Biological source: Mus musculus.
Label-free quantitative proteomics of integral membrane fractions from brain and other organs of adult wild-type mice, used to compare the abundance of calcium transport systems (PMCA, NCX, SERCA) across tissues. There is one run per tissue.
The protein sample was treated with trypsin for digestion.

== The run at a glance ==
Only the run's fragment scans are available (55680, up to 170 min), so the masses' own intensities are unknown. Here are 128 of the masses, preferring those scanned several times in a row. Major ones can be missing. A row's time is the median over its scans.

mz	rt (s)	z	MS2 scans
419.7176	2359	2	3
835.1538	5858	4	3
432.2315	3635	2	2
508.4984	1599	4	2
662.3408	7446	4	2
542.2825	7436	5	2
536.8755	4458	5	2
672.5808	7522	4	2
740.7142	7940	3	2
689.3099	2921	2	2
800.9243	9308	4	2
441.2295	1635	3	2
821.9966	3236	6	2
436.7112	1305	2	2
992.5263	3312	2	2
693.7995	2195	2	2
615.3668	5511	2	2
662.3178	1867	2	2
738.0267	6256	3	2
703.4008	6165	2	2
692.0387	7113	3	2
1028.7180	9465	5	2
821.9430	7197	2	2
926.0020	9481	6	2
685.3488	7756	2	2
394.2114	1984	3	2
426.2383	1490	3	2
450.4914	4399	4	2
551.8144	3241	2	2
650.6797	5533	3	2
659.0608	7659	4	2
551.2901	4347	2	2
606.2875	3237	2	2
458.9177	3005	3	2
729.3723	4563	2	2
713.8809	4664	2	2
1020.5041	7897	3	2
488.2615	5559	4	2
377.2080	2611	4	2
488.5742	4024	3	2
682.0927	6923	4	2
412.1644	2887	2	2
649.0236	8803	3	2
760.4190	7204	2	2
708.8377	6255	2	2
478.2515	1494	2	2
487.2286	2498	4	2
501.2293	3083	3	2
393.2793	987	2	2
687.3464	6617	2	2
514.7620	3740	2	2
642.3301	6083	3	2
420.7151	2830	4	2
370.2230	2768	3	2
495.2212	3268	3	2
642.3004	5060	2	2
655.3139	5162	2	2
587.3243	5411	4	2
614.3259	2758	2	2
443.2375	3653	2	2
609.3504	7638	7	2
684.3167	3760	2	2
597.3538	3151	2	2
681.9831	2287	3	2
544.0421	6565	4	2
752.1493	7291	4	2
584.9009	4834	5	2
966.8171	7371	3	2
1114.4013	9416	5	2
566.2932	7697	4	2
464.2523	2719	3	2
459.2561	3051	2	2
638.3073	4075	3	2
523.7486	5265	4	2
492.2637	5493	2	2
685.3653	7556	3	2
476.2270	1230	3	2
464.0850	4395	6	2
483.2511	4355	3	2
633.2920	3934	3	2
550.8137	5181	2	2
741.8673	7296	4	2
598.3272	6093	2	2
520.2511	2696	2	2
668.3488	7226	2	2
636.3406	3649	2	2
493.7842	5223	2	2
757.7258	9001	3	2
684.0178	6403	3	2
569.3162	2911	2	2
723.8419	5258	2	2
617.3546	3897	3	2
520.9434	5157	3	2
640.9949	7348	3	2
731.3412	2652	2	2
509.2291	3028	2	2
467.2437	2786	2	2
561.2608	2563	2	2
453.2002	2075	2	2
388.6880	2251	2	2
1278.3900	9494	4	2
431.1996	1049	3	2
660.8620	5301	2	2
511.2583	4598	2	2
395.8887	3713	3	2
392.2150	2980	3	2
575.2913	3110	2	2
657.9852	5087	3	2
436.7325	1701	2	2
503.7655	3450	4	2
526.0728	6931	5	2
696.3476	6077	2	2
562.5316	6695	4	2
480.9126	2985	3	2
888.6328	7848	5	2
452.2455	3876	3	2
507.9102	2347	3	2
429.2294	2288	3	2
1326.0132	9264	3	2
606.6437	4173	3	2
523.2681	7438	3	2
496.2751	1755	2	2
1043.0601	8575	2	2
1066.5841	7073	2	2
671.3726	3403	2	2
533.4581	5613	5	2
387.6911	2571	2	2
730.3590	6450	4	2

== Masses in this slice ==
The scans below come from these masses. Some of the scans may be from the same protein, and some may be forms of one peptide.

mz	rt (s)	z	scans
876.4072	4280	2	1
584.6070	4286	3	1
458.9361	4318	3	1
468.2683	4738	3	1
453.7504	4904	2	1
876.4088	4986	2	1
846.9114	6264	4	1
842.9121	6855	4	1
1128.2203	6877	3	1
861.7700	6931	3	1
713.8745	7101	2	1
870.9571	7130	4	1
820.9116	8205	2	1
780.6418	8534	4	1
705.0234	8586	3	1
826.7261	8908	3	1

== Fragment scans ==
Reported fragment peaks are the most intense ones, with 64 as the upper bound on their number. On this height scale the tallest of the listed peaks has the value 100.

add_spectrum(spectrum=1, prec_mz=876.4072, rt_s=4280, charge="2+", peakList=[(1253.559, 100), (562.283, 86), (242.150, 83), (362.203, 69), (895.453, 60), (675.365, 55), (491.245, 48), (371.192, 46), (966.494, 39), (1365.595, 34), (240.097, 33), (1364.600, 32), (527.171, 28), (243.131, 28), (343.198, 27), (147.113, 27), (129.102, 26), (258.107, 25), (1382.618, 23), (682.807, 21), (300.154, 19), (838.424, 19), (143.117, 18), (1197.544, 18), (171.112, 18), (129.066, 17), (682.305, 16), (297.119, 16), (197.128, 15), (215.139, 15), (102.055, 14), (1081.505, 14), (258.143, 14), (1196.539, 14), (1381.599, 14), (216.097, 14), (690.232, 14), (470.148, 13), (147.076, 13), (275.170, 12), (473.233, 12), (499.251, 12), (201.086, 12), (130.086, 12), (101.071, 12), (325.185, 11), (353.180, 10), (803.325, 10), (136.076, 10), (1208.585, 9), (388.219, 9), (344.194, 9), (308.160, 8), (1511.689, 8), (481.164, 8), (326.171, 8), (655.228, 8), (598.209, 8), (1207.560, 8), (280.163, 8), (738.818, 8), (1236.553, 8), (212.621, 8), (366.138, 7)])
Shortlist:
1. AGLEQGS(+27.99)DAGYLAESQK (strong, 90%)
Protein: Trifunctional enzyme subunit alpha, mitochondrial (Hadha, Q8BMS1)
Marked peaks: 101.071 is a2+; 102.055 is immonium E; 129.066 is b2+; 129.102 is y1-H2O+; 130.086 is y1-NH3+; 136.076 is immonium Y; 143.117 is int GL-CO; 147.113 is y1+; 171.112 is int GL; 201.086 is int AE; 216.097 is int SQ; 240.097 is int EQ-H2O; 242.150 is b3+; 258.107 is int EQ; 258.143 is y2-NH3+; 275.170 is y2+; 300.154 is int GLE; 343.198 is a4+; 344.194 is y3-H2O+; 353.180 is b4-H2O+; 362.203 is y3+; 371.192 is b4+; 473.233 is y4-H2O+; 491.245 is y4+; 499.251 is b5+; 562.283 is y5+; 675.365 is y6+; 682.305 is y13-H2O++; 682.807 is y13-NH3++; 838.424 is y7+; 895.453 is y8+; 966.494 is y9+; 1081.505 is y10+; 1196.539 is y11+; 1197.544 is y11+ isotope; 1253.559 is y12+; 1364.600 is y13-NH3+; 1365.595 is y13-NH3+ isotope

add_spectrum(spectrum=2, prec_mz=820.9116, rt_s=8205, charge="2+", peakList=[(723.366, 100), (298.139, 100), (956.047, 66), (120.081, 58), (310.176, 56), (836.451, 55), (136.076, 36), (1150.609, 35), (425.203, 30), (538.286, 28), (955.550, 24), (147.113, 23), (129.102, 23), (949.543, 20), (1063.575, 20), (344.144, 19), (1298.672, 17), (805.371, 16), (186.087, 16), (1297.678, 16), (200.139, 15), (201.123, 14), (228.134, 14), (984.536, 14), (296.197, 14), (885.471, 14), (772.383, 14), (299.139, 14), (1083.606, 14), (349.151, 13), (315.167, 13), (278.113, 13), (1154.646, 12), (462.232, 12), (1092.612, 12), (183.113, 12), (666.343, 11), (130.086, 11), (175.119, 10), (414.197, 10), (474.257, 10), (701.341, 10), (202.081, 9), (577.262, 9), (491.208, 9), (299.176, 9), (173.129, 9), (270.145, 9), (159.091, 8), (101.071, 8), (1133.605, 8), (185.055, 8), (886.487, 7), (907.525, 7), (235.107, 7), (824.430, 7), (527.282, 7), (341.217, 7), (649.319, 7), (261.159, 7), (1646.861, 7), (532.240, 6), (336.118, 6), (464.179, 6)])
Shortlist:
1. (+27.99)-DSIFSNLIGQLDYK (very weak, 35%)
2. DS(+27.99)IFSNLIGQLDYK (very weak, 30%)
3. anything else (very weak, 35%)
The peaks do not settle the modification site.
Protein: Trifunctional enzyme subunit alpha, mitochondrial (Hadha, Q8BMS1), if the peptide is right
Marked peaks, assuming the first: 101.071 is immonium Q; 120.081 is immonium F; 129.102 is y1-H2O+; 130.086 is y1-NH3+; 136.076 is immonium Y; 147.113 is y1+; 173.129 is int SI-CO; 183.113 is int SI-H2O; 186.087 is int GQ; 200.139 is int NL-CO; 201.123 is int SI; 202.081 is int SN; 228.134 is int NL; 235.107 is int FS; 261.159 is int IF; 310.176 is y2+; 315.167 is int SNL; 341.217 is int NLI; 344.144 is b3+; 349.151 is int FSN; 414.197 is int GQLD; 425.203 is y3+; 462.232 is int IFSN; 491.208 is b4+; 538.286 is y4+; 649.319 is y5-NH3+; 666.343 is y5+; 723.366 is y6+; 805.371 is b7+; 836.451 is y7+; 949.543 is y8+; 1063.575 is y9+; 1150.609 is y10+; 1297.678 is y11+; 1298.672 is y11+ isotope

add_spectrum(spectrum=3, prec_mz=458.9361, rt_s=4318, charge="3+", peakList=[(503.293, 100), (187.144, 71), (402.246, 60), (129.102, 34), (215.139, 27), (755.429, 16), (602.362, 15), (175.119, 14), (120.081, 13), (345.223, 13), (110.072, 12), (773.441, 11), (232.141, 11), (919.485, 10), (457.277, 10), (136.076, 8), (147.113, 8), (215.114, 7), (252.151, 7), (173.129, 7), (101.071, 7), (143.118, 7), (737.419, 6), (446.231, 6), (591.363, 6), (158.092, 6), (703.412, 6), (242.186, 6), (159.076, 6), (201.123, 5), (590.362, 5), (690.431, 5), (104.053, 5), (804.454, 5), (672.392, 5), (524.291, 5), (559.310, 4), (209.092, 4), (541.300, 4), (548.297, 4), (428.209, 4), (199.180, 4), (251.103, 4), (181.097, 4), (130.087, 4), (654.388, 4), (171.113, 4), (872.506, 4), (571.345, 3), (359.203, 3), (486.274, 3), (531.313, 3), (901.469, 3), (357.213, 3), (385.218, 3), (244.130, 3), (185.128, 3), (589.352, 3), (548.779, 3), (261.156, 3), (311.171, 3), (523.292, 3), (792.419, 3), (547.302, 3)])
Shortlist:
1. TLLKDTTVTGLGR (very strong, 99%)
Protein: Trifunctional enzyme subunit alpha, mitochondrial (Hadha, Q8BMS1)
Marked peaks: 143.118 is int GL-CO; 158.092 is y1-NH3+; 159.076 is int TG; 171.113 is int GL; 173.129 is int TV-CO; 175.119 is y1+; 187.144 is a2+; 201.123 is int TV; 215.114 is y2-NH3+; 215.139 is b2+; 232.141 is y2+; 242.186 is int LK; 244.130 is int KD; 252.151 is y5++; 345.223 is y3+; 357.213 is int LKD; 385.218 is y4-NH3+; 402.246 is y4+; 503.293 is y5+; 524.291 is y10++; 571.345 is b5+; 602.362 is y6+; 654.388 is b6-H2O+; 672.392 is b6+; 703.412 is y7+; 755.429 is b7-H2O+; 773.441 is b7+; 804.454 is y8+; 872.506 is b8+; 901.469 is y9-H2O+; 919.485 is y9+

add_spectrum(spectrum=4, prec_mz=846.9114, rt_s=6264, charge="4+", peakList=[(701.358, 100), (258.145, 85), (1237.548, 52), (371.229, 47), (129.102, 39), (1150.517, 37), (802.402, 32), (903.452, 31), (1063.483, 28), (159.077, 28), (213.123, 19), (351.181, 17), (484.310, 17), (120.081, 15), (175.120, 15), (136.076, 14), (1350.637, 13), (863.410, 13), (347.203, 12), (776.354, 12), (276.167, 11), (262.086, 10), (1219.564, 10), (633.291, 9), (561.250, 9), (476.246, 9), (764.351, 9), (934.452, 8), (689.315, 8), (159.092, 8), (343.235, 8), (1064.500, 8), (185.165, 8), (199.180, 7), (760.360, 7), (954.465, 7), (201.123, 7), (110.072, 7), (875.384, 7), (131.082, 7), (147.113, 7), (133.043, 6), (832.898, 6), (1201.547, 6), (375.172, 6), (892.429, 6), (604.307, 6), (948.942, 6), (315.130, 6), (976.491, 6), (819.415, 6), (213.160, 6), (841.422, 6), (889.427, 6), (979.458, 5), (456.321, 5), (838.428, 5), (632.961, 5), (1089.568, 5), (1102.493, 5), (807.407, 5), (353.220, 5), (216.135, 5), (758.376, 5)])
Shortlist:
1. SAVLISSKPGC(+57.02)FVAGADINM(+15.99)LSSC(+57.02)TTPQEATR (very strong, 98%)
Protein: Trifunctional enzyme subunit alpha, mitochondrial (Hadha, Q8BMS1)
Marked peaks: 120.081 is immonium F; 131.082 is a2+; 133.043 is immonium C(cam); 159.077 is b2+; 175.120 is y1+; 185.165 is int VL-CO; 201.123 is int IS; 213.160 is int VL; 216.135 is int SK; 258.145 is b3+; 262.086 is int NM(+15.99); 276.167 is y2+; 315.130 is int AGAD; 343.235 is a4+; 347.203 is y3+; 351.181 is y6++; 353.220 is b4-H2O+; 371.229 is b4+; 375.172 is int INM(+15.99); 456.321 is a5+; 476.246 is y4+; 484.310 is b5+; 561.250 is int PGC(+57.02)FV; 604.307 is y5+; 701.358 is y6+; 802.402 is y7+; 903.452 is y8+; 1063.483 is y9+; 1150.517 is y10+; 1237.548 is y11+; 1350.637 is y12+

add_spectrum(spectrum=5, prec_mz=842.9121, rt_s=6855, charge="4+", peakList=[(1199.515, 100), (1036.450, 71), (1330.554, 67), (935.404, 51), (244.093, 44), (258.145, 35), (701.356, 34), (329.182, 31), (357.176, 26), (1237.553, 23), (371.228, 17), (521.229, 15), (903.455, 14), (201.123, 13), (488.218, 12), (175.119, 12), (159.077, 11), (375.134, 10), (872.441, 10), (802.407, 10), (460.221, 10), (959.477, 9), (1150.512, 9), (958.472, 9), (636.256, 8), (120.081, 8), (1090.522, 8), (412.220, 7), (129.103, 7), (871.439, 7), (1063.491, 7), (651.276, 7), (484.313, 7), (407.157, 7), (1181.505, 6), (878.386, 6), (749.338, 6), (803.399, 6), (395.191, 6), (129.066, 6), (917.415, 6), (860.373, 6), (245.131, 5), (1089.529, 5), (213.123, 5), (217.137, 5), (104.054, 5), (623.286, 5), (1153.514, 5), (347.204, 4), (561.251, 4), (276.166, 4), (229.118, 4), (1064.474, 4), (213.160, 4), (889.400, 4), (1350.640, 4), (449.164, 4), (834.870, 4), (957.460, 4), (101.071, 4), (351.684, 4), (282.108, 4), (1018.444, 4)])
Compared with scan 4, this peptide measures about 16.00 Da lighter. The peaks in common include that scan's y3+, y6+, y7+, y8+, y9+, y10+, y11+ and y12+.
Shortlist:
1. SAVLISSKPGC(+57.02)FVAGADINMLSSC(+57.02)TTPQEATR (strong, 90%)
Protein: Trifunctional enzyme subunit alpha, mitochondrial (Hadha, Q8BMS1)
Marked peaks: 101.071 is immonium Q; 104.054 is immonium M; 120.081 is immonium F; 159.077 is b2+; 175.119 is y1+; 244.093 is int GAD; 258.145 is b3+; 276.166 is y2+; 347.204 is y3+; 357.176 is int GADI; 371.228 is b4+; 484.313 is b5+; 561.251 is int PGC(+57.02)FV; 701.356 is y6+; 802.407 is y7+; 803.399 is y30++++; 903.455 is y8+; 1063.491 is y9+; 1150.512 is y10+; 1237.553 is y11+; 1350.640 is y12+

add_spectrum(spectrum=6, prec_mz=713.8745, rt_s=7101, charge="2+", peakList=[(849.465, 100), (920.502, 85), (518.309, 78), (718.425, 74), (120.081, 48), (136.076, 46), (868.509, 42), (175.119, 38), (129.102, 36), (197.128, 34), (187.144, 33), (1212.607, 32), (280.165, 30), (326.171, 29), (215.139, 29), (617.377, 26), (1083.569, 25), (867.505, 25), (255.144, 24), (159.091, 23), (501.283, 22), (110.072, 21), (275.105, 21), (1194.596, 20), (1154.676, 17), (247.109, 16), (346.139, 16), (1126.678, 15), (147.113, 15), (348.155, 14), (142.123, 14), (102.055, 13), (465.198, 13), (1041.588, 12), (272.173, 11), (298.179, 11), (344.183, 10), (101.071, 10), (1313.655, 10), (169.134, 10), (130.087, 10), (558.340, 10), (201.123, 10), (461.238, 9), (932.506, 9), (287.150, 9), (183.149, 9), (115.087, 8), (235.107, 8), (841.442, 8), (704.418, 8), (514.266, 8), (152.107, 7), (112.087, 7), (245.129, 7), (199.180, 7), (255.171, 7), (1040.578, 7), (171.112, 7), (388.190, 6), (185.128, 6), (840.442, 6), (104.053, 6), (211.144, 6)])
Shortlist:
1. LTT(+27.99)YAMTVPFVR (strong, 90%)
Protein: Trifunctional enzyme subunit alpha, mitochondrial (Hadha, Q8BMS1)
Marked peaks: 104.053 is immonium M; 112.087 is immonium R-NH3; 120.081 is immonium F; 136.076 is immonium Y; 175.119 is y1+; 187.144 is a2+; 197.128 is b2-H2O+; 201.123 is int TV; 215.139 is b2+; 235.107 is int YA; 245.129 is int PF; 280.165 is int TVP-H2O; 298.179 is int TVP; 326.171 is b3-H2O+; 344.183 is b3+; 465.198 is int TT(+27.99)YA; 501.283 is y4-NH3+; 518.309 is y4+; 617.377 is y5+; 718.425 is y6+; 849.465 is y7+; 920.502 is y8+; 1083.569 is y9+; 1194.596 is y10-H2O+; 1212.607 is y10+; 1313.655 is y11+

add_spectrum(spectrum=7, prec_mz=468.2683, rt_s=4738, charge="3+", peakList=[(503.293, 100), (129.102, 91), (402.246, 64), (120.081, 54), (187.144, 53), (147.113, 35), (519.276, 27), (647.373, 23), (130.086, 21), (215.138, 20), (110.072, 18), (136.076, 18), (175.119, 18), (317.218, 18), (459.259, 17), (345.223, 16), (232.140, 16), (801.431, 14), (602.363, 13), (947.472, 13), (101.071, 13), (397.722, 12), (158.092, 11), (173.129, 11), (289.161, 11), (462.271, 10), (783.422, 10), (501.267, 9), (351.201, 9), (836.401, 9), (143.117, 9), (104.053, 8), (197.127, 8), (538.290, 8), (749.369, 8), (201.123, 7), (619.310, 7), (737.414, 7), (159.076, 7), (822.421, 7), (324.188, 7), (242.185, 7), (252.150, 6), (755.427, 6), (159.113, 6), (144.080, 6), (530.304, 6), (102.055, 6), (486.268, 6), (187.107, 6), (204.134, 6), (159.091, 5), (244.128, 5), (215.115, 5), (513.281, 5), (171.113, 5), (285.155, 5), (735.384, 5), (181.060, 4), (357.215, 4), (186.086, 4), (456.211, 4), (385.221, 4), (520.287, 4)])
Shortlist:
1. TLLKDT(+27.99)TVTGLGR (weak, 45%)
2. TLLKDTT(+27.99)VTGLGR (weak, 45%)
3. anything else (very weak, 10%)
The peaks do not settle the modification site.
Protein: Trifunctional enzyme subunit alpha, mitochondrial (Hadha, Q8BMS1)
Marked peaks, assuming the first: 143.117 is int GL-CO; 158.092 is y1-NH3+; 159.076 is int TG; 171.113 is int GL; 173.129 is int TV-CO; 175.119 is y1+; 187.144 is a2+; 197.127 is b2-H2O+; 201.123 is int TV; 215.115 is y2-NH3+; 215.138 is b2+; 232.140 is y2+; 242.185 is int LK; 244.128 is int KD; 252.150 is y5++; 345.223 is y3+; 357.215 is int LKD; 385.221 is y4-NH3+; 402.246 is y4+; 486.268 is y5-NH3+; 503.293 is y5+; 538.290 is y10++; 602.363 is y6+; 783.422 is b7-H2O+; 801.431 is b7+; 947.472 is y9+

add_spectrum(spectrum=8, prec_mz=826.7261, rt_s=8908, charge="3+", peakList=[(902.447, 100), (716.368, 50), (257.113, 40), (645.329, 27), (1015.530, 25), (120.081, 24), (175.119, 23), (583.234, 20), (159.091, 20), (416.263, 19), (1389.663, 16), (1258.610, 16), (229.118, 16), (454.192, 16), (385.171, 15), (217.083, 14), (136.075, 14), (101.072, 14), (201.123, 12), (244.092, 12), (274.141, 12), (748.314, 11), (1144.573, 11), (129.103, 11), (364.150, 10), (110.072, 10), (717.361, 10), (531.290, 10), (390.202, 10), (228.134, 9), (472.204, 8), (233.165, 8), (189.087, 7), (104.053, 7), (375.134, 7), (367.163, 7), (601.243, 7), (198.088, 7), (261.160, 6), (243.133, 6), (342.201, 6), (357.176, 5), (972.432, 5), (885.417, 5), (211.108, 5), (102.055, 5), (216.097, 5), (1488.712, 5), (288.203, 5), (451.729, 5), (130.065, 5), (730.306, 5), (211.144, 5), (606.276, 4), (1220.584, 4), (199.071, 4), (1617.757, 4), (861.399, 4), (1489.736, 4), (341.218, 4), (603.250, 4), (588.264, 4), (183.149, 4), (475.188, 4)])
Shortlist:
1. (+27.99)-EVQSEFIEVMNEIWANDQIR (weak, 60%)
2. EVQS(+27.99)EFIEVMNEIWANDQIR (very weak, 20%)
3. anything else (very weak, 20%)
The peaks do not settle the modification site.
Protein: Trifunctional enzyme subunit alpha, mitochondrial (Hadha, Q8BMS1), if the peptide is right
Marked peaks, assuming the first: 101.072 is immonium Q; 102.055 is immonium E; 104.053 is immonium M; 120.081 is immonium F; 159.091 is immonium W; 175.119 is y1+; 189.087 is int SE-CO; 198.088 is int QS-H2O; 199.071 is int SE-H2O; 216.097 is int QS; 217.083 is int SE; 228.134 is int VQ; 229.118 is a2+; 233.165 is int FI-CO; 243.133 is int IE; 244.092 is int NE; 257.113 is b2+; 261.160 is int FI; 288.203 is y2+; 342.201 is int IEV; 357.176 is a3+; 364.150 is int SEF; 367.163 is b3-H2O+; 375.134 is int MNE; 385.171 is b3+; 390.202 is int EFI; 416.263 is y3+; 451.729 is y7++; 454.192 is b4-H2O+; 472.204 is b4+; 531.290 is y4+; 583.234 is b5-H2O+; 601.243 is b5+; 645.329 is y5+; 716.368 is y6+; 730.306 is b6-H2O+; 748.314 is b6+; 861.399 is b7+; 885.417 is y7-NH3+; 902.447 is y7+; 972.432 is b8-H2O+; 1015.530 is y8+; 1144.573 is y9+; 1258.610 is y10+; 1389.663 is y11+; 1488.712 is y12+; 1617.757 is y13+

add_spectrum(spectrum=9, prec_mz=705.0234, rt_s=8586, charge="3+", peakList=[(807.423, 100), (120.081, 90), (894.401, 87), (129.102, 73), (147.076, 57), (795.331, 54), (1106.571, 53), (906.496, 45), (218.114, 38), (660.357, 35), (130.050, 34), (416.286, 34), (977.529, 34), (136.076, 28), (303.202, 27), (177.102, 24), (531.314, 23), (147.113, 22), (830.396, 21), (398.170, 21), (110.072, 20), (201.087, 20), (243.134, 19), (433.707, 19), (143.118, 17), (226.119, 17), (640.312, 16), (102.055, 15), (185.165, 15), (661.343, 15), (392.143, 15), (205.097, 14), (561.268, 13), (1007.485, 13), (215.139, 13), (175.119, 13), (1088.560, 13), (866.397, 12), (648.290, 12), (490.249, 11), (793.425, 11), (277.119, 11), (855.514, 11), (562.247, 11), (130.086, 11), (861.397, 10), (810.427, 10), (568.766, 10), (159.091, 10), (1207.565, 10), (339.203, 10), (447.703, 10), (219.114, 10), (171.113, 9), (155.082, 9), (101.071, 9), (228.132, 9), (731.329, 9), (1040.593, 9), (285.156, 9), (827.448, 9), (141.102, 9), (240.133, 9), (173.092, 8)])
Shortlist:
1. GFEKADM(+15.99)VIEAVFEDLGVK (very strong, 99%)
Protein: Trifunctional enzyme subunit alpha, mitochondrial (Hadha, Q8BMS1)
Marked peaks: 102.055 is immonium E; 120.081 is immonium F; 129.102 is y1-H2O+; 130.086 is y1-NH3+; 143.118 is int AV-CO; 147.113 is y1+; 171.113 is int AV; 173.092 is int EA-CO; 177.102 is a2+; 201.087 is int EA; 205.097 is b2+; 215.139 is int IE-CO; 243.134 is int IE; 277.119 is int FE; 303.202 is y3+; 392.143 is int FED; 398.170 is b7++; 416.286 is y4+; 447.703 is b8++; 531.314 is y5+; 568.766 is b10++; 660.357 is y6+; 795.331 is b7+; 807.423 is y7+; 894.401 is b8+; 906.496 is y8+; 977.529 is y9+; 1007.485 is b9+; 1088.560 is y10-H2O+; 1106.571 is y10+; 1207.565 is b11+

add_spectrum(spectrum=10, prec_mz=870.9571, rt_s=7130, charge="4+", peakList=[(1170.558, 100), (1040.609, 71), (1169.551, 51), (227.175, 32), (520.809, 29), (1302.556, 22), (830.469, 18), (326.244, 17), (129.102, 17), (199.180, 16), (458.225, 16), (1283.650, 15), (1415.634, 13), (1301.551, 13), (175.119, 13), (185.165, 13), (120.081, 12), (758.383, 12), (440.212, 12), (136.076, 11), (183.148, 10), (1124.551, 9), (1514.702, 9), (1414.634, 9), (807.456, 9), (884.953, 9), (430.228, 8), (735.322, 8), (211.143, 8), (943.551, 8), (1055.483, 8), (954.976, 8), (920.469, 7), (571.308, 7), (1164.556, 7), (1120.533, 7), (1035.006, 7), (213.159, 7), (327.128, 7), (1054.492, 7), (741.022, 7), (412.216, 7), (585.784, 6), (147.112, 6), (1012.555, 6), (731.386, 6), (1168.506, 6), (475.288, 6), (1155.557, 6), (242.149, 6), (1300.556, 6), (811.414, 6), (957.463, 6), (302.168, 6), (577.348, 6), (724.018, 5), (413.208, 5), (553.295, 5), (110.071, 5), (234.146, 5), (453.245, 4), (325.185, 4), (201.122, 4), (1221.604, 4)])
Shortlist:
1. VLKEVESVTPEHC(+57.02)IFAS(+27.99)NTSALPINQIAAVSK (very weak, 25%)
2. VLKEVESVTPEHC(+57.02)IFASNTS(+27.99)ALPINQIAAVSK (very weak, 5%)
3. anything else (moderate, 70%)
The peaks do not settle the modification site.
Protein: Trifunctional enzyme subunit alpha, mitochondrial (Hadha, Q8BMS1), if the peptide is right
Marked peaks, assuming the first: 110.071 is immonium H; 120.081 is immonium F; 129.102 is y1-H2O+; 147.112 is y1+; 185.165 is a2+; 213.159 is b2+; 234.146 is y2+; 242.149 is int AAV; 325.185 is int PIN; 453.245 is int PINQ; 475.288 is y5+; 520.809 is y10++; 577.348 is y11++; 724.018 is b19+++; 811.414 is b14++; 830.469 is y8+; 884.953 is b15++; 920.469 is b16++; 943.551 is y9+; 1035.006 is b18++; 1040.609 is y10+; 1120.533 is b20-NH3++; 1155.557 is b21-H2O++; 1164.556 is b21++

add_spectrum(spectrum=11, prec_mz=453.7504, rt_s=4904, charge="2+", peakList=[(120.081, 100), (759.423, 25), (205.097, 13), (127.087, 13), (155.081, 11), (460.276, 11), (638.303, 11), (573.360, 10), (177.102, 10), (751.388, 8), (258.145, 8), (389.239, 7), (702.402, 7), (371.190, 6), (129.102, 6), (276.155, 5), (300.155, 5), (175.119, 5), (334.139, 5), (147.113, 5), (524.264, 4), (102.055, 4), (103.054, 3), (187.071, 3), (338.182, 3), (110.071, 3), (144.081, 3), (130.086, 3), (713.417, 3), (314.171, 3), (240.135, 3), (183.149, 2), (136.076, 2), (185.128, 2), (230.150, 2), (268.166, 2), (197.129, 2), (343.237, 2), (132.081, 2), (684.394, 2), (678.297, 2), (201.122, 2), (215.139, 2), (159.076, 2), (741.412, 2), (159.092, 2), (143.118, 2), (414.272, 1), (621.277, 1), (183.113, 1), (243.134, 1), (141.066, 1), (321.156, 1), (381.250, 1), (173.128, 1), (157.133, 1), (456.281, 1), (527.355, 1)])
Shortlist:
1. FGELALT(+27.99)K (strong, 90%)
Protein: Trifunctional enzyme subunit alpha, mitochondrial (Hadha, Q8BMS1)
Marked peaks: 102.055 is immonium E; 120.081 is immonium F; 129.102 is y1-H2O+; 130.086 is y1-NH3+; 147.113 is y1+; 157.133 is int LA-CO; 159.076 is int GE-CO; 177.102 is a2+; 185.128 is int LA; 187.071 is int GE; 205.097 is b2+; 215.139 is int EL-CO; 243.134 is int EL; 258.145 is y2-H2O+; 276.155 is y2+; 300.155 is int GEL; 314.171 is int ELA; 334.139 is b3+; 371.190 is int GELA; 389.239 is y3+; 460.276 is y4+; 573.360 is y5+; 684.394 is y6-H2O+; 702.402 is y6+; 741.412 is y7-H2O+; 759.423 is y7+

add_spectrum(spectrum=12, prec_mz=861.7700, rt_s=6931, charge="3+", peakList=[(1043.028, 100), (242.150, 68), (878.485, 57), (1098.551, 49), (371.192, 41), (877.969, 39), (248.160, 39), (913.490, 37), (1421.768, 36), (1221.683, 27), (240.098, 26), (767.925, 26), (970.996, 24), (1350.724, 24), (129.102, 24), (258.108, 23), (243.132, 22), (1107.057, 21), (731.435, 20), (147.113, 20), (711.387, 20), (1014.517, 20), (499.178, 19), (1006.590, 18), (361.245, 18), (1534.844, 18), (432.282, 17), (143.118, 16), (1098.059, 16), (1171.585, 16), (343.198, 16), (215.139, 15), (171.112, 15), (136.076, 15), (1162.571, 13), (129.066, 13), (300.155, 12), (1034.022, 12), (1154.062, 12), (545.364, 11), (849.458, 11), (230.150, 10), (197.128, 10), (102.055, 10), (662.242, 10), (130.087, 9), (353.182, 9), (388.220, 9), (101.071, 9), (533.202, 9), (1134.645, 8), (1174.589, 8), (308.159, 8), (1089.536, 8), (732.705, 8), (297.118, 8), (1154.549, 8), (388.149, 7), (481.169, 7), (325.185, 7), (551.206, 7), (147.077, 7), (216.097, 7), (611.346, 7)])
Against scan 1, the neutral mass is about 831.49 Da heavier. Shared peaks include that scan's b2+, b3+, b4+ and y1+.
Shortlist:
1. AGLEQGSDAGYLAESQKFGELALTK (very strong, 99%)
Protein: Trifunctional enzyme subunit alpha, mitochondrial (Hadha, Q8BMS1)
Marked peaks: 101.071 is a2+; 102.055 is immonium E; 129.066 is b2+; 129.102 is y1-H2O+; 130.087 is y1-NH3+; 136.076 is immonium Y; 143.118 is int GL-CO; 147.113 is y1+; 171.112 is int GL; 197.128 is int LT-H2O; 215.139 is int LT; 216.097 is int SQ; 230.150 is y2-H2O+; 240.098 is int EQ-H2O; 242.150 is b3+; 243.132 is int LE; 248.160 is y2+; 258.108 is int EQ; 300.155 is int GLE; 343.198 is a4+; 353.182 is b4-H2O+; 361.245 is y3+; 371.192 is b4+; 388.149 is int QGSD; 432.282 is y4+; 545.364 is y5+; 611.346 is y11++; 711.387 is y13++; 731.435 is y7+; 767.925 is y14++; 849.458 is y15++; 877.969 is y16++; 913.490 is y17++; 970.996 is y18++; 1006.590 is y9+; 1014.517 is y19++; 1034.022 is y20-H2O++; 1043.028 is y20++; 1098.059 is y21-H2O++; 1098.551 is y21-NH3++; 1107.057 is y21++; 1134.645 is y10+; 1162.571 is y22-H2O++; 1171.585 is y22++; 1221.683 is y11+; 1350.724 is y12+; 1421.768 is y13+; 1534.844 is y14+

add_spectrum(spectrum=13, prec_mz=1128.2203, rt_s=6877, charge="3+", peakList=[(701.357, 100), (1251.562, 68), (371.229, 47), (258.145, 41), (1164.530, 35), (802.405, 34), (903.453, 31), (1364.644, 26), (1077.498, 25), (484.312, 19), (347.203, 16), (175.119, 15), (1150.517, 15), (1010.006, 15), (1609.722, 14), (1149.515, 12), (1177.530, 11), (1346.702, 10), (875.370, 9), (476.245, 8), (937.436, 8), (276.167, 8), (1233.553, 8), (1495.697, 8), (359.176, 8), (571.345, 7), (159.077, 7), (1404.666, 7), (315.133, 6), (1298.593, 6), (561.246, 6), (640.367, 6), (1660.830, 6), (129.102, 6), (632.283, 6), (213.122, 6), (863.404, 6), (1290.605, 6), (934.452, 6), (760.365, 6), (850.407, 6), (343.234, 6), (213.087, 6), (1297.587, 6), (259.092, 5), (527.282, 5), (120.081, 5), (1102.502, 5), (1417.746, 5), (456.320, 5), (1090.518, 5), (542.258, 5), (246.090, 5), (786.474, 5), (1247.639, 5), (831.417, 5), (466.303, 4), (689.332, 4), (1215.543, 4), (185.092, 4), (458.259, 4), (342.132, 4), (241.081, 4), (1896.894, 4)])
Compared with scan 5, the neutral mass is about 14.02 Da heavier. Recurring here: that scan's b4+, b5+, y1+, y2+, y3+, y6+, y7+ and y8+. Shifted by that mass: scan 5's y9+ to 1077.498, y10+ to 1164.530, y11+ to 1251.562, y12+ to 1364.644.
Shortlist:
1. SAVLISSKPGC(+57.02)FVAGADINMLSSC(+71.04)TTPQEATR (strong, 90%)
Protein: Trifunctional enzyme subunit alpha, mitochondrial (Hadha, Q8BMS1)
Marked peaks: 120.081 is immonium F; 159.077 is b2+; 175.119 is y1+; 246.090 is int NM; 258.145 is b3+; 276.167 is y2+; 343.234 is a4+; 347.203 is y3+; 359.176 is int INM; 371.229 is b4+; 456.320 is a5+; 466.303 is b5-H2O+; 476.245 is y4+; 484.312 is b5+; 561.246 is int PGC(+57.02)FV; 571.345 is b6+; 632.283 is int PGC(+57.02)FVA; 640.367 is b7-H2O+; 701.357 is y6+; 786.474 is b8+; 802.405 is y7+; 903.453 is y8+; 1010.006 is b20++; 1077.498 is y9+; 1164.530 is y10+; 1233.553 is y11-H2O+; 1247.639 is b12+; 1251.562 is y11+; 1346.702 is b13+; 1364.644 is y12+; 1417.746 is b14+; 1495.697 is y13+; 1609.722 is y14+; 1660.830 is b17+

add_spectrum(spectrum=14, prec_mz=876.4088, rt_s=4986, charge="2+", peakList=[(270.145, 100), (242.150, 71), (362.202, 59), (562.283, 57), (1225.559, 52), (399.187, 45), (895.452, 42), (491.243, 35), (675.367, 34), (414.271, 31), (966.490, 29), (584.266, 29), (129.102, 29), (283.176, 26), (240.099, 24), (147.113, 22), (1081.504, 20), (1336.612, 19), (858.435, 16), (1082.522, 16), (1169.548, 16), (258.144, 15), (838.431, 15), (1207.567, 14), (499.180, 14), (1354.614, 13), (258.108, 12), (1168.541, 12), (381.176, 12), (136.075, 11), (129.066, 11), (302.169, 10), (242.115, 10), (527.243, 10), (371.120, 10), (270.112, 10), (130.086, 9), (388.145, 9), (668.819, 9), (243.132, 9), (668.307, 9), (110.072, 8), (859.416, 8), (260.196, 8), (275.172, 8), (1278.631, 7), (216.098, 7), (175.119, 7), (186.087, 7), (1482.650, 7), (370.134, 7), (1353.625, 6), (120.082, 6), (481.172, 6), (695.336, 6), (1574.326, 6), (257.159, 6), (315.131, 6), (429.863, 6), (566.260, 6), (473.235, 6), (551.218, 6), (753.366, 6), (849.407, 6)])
The same precursor as scan 1, but 12 min later. A modification may sit on another residue here, which would move the fragments between the two sites. Recurring here: that scan's y3+, y4+, y5+, y6+, y7+, y8+, y9+ and y10+.
Shortlist:
1. (+27.99)-AGLEQGSDAGYLAESQK (moderate, 75%)
2. anything else (very weak, 25%)
Protein: Trifunctional enzyme subunit alpha, mitochondrial (Hadha, Q8BMS1), if the peptide is right
Marked peaks: 129.066 is a2+; 129.102 is y1-H2O+; 130.086 is y1-NH3+; 136.075 is immonium Y; 147.113 is y1+; 186.087 is int QG; 216.098 is int SQ; 240.099 is int EQ-H2O; 242.150 is a3+; 243.132 is int LE; 257.159 is y2-H2O+; 258.108 is int EQ; 258.144 is y2-NH3+; 270.145 is b3+; 275.172 is y2+; 315.131 is int EQG; 362.202 is y3+; 381.176 is b4-H2O+; 388.145 is int QGSD; 399.187 is b4+; 473.235 is y4-H2O+; 491.243 is y4+; 527.243 is b5+; 562.283 is y5+; 566.260 is b6-H2O+; 584.266 is b6+; 668.307 is y13-H2O++; 675.367 is y6+; 838.431 is y7+; 895.452 is y8+; 966.490 is y9+; 1081.504 is y10+; 1168.541 is y11+; 1169.548 is y11+ isotope; 1207.567 is y12-H2O+; 1225.559 is y12+; 1336.612 is y13-NH3+; 1353.625 is y13+; 1482.650 is y14+

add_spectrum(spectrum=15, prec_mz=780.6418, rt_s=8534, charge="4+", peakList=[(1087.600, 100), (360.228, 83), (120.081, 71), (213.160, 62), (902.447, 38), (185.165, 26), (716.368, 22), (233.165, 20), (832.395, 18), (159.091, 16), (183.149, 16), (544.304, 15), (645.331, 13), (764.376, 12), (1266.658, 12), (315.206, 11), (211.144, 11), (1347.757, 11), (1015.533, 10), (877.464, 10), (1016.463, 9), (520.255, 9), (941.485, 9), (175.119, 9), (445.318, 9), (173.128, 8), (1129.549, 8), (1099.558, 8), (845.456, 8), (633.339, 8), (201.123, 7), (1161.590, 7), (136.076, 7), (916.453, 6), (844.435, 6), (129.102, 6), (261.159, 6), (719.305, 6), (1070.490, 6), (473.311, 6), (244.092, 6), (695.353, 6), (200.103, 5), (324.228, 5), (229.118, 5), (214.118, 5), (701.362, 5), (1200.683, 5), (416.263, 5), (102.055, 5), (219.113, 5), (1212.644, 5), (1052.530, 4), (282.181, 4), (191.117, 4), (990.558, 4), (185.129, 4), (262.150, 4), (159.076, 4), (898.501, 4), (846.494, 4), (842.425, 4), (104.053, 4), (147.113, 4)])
Shortlist:
1. VNTLNKEVQSEFIEVMNEIWANDQIR (strong, 90%)
Protein: Trifunctional enzyme subunit alpha, mitochondrial (Hadha, Q8BMS1)
Marked peaks: 102.055 is immonium E; 104.053 is immonium M; 120.081 is immonium F; 159.091 is immonium W; 175.119 is y1+; 214.118 is b2+; 416.263 is y3+; 645.331 is y5+; 695.353 is b12++; 716.368 is y6+; 898.501 is b8+; 902.447 is y7+; 1015.533 is y8+

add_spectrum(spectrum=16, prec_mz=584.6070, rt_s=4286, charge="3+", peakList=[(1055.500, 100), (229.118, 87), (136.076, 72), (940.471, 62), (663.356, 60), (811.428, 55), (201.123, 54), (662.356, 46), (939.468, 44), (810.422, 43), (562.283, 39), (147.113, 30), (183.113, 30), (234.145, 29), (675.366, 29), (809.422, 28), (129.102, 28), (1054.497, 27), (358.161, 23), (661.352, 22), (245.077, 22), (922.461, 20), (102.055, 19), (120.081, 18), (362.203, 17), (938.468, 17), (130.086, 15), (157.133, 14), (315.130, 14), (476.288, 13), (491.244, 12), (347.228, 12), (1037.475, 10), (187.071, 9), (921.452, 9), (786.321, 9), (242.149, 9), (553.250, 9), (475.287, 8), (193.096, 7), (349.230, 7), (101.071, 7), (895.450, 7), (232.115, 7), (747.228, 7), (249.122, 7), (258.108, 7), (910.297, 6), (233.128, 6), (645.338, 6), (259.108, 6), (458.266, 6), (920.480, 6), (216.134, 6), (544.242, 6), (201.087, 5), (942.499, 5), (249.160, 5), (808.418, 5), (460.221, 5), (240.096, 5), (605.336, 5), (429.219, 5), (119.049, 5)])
Same neutral mass as scan 1, at another charge and at about the same time. Recurring here: scan 1's b3+, y1+, y3+, y4+, y5+, y6+ and y8+.
Shortlist:
1. AGLEQGS(+27.99)DAGYLAESQK (moderate, 75%)
2. (+27.99)-AGLEQGSDAGYLAESQK (very weak, 5%)
3. anything else (very weak, 20%)
The peaks do not settle the modification site.
Protein: Trifunctional enzyme subunit alpha, mitochondrial (Hadha, Q8BMS1), if the peptide is right
Marked peaks, assuming the first: 101.071 is a2+; 102.055 is immonium E; 129.102 is y1-H2O+; 130.086 is y1-NH3+; 136.076 is immonium Y; 147.113 is y1+; 242.149 is b3+; 362.203 is y3+; 491.244 is y4+; 562.283 is y5+; 675.366 is y6+; 786.321 is b8+; 895.450 is y8+

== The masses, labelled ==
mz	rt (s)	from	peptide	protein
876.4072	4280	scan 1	AGLEQGS(+27.99)DAGYLAESQK	Hadha
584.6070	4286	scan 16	AGLEQGS(+27.99)DAGYLAESQK (uncertain)	Hadha, if the peptide is right
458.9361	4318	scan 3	TLLKDTTVTGLGR	Hadha
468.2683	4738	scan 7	TLLKDT(+27.99)TVTGLGR (site uncertain)	Hadha
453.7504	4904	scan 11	FGELALT(+27.99)K	Hadha
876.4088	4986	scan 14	(+27.99)-AGLEQGSDAGYLAESQK (uncertain)	Hadha, if the peptide is right
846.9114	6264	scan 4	SAVLISSKPGC(+57.02)FVAGADINM(+15.99)LSSC(+57.02)TTPQEATR	Hadha
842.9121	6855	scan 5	SAVLISSKPGC(+57.02)FVAGADINMLSSC(+57.02)TTPQEATR	Hadha
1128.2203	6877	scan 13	SAVLISSKPGC(+57.02)FVAGADINMLSSC(+71.04)TTPQEATR	Hadha
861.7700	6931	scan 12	AGLEQGSDAGYLAESQKFGELALTK	Hadha
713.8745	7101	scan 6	LTT(+27.99)YAMTVPFVR	Hadha
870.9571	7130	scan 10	VLKEVESVTPEHC(+57.02)IFAS(+27.99)NTSALPINQIAAVSK (only a guess)	Hadha, if the peptide is right
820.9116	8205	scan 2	(+27.99)-DSIFSNLIGQLDYK (only a guess)	Hadha, if the peptide is right
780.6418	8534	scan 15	VNTLNKEVQSEFIEVMNEIWANDQIR	Hadha
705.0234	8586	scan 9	GFEKADM(+15.99)VIEAVFEDLGVK	Hadha
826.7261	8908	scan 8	(+27.99)-EVQSEFIEVMNEIWANDQIR (uncertain)	Hadha, if the peptide is right

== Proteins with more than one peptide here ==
- Scans 1, 3, 4, 5, 6, 7, 9, 11, 12, 13 and 15: 8 peptides of Trifunctional enzyme subunit alpha, mitochondrial (Hadha, Q8BMS1). These scans cover residues 61-118, 268-279, 310-334, 387-399 and 437-455 of its 763 residues. Scans 2, 8, 10, 14 and 16 may belong here too.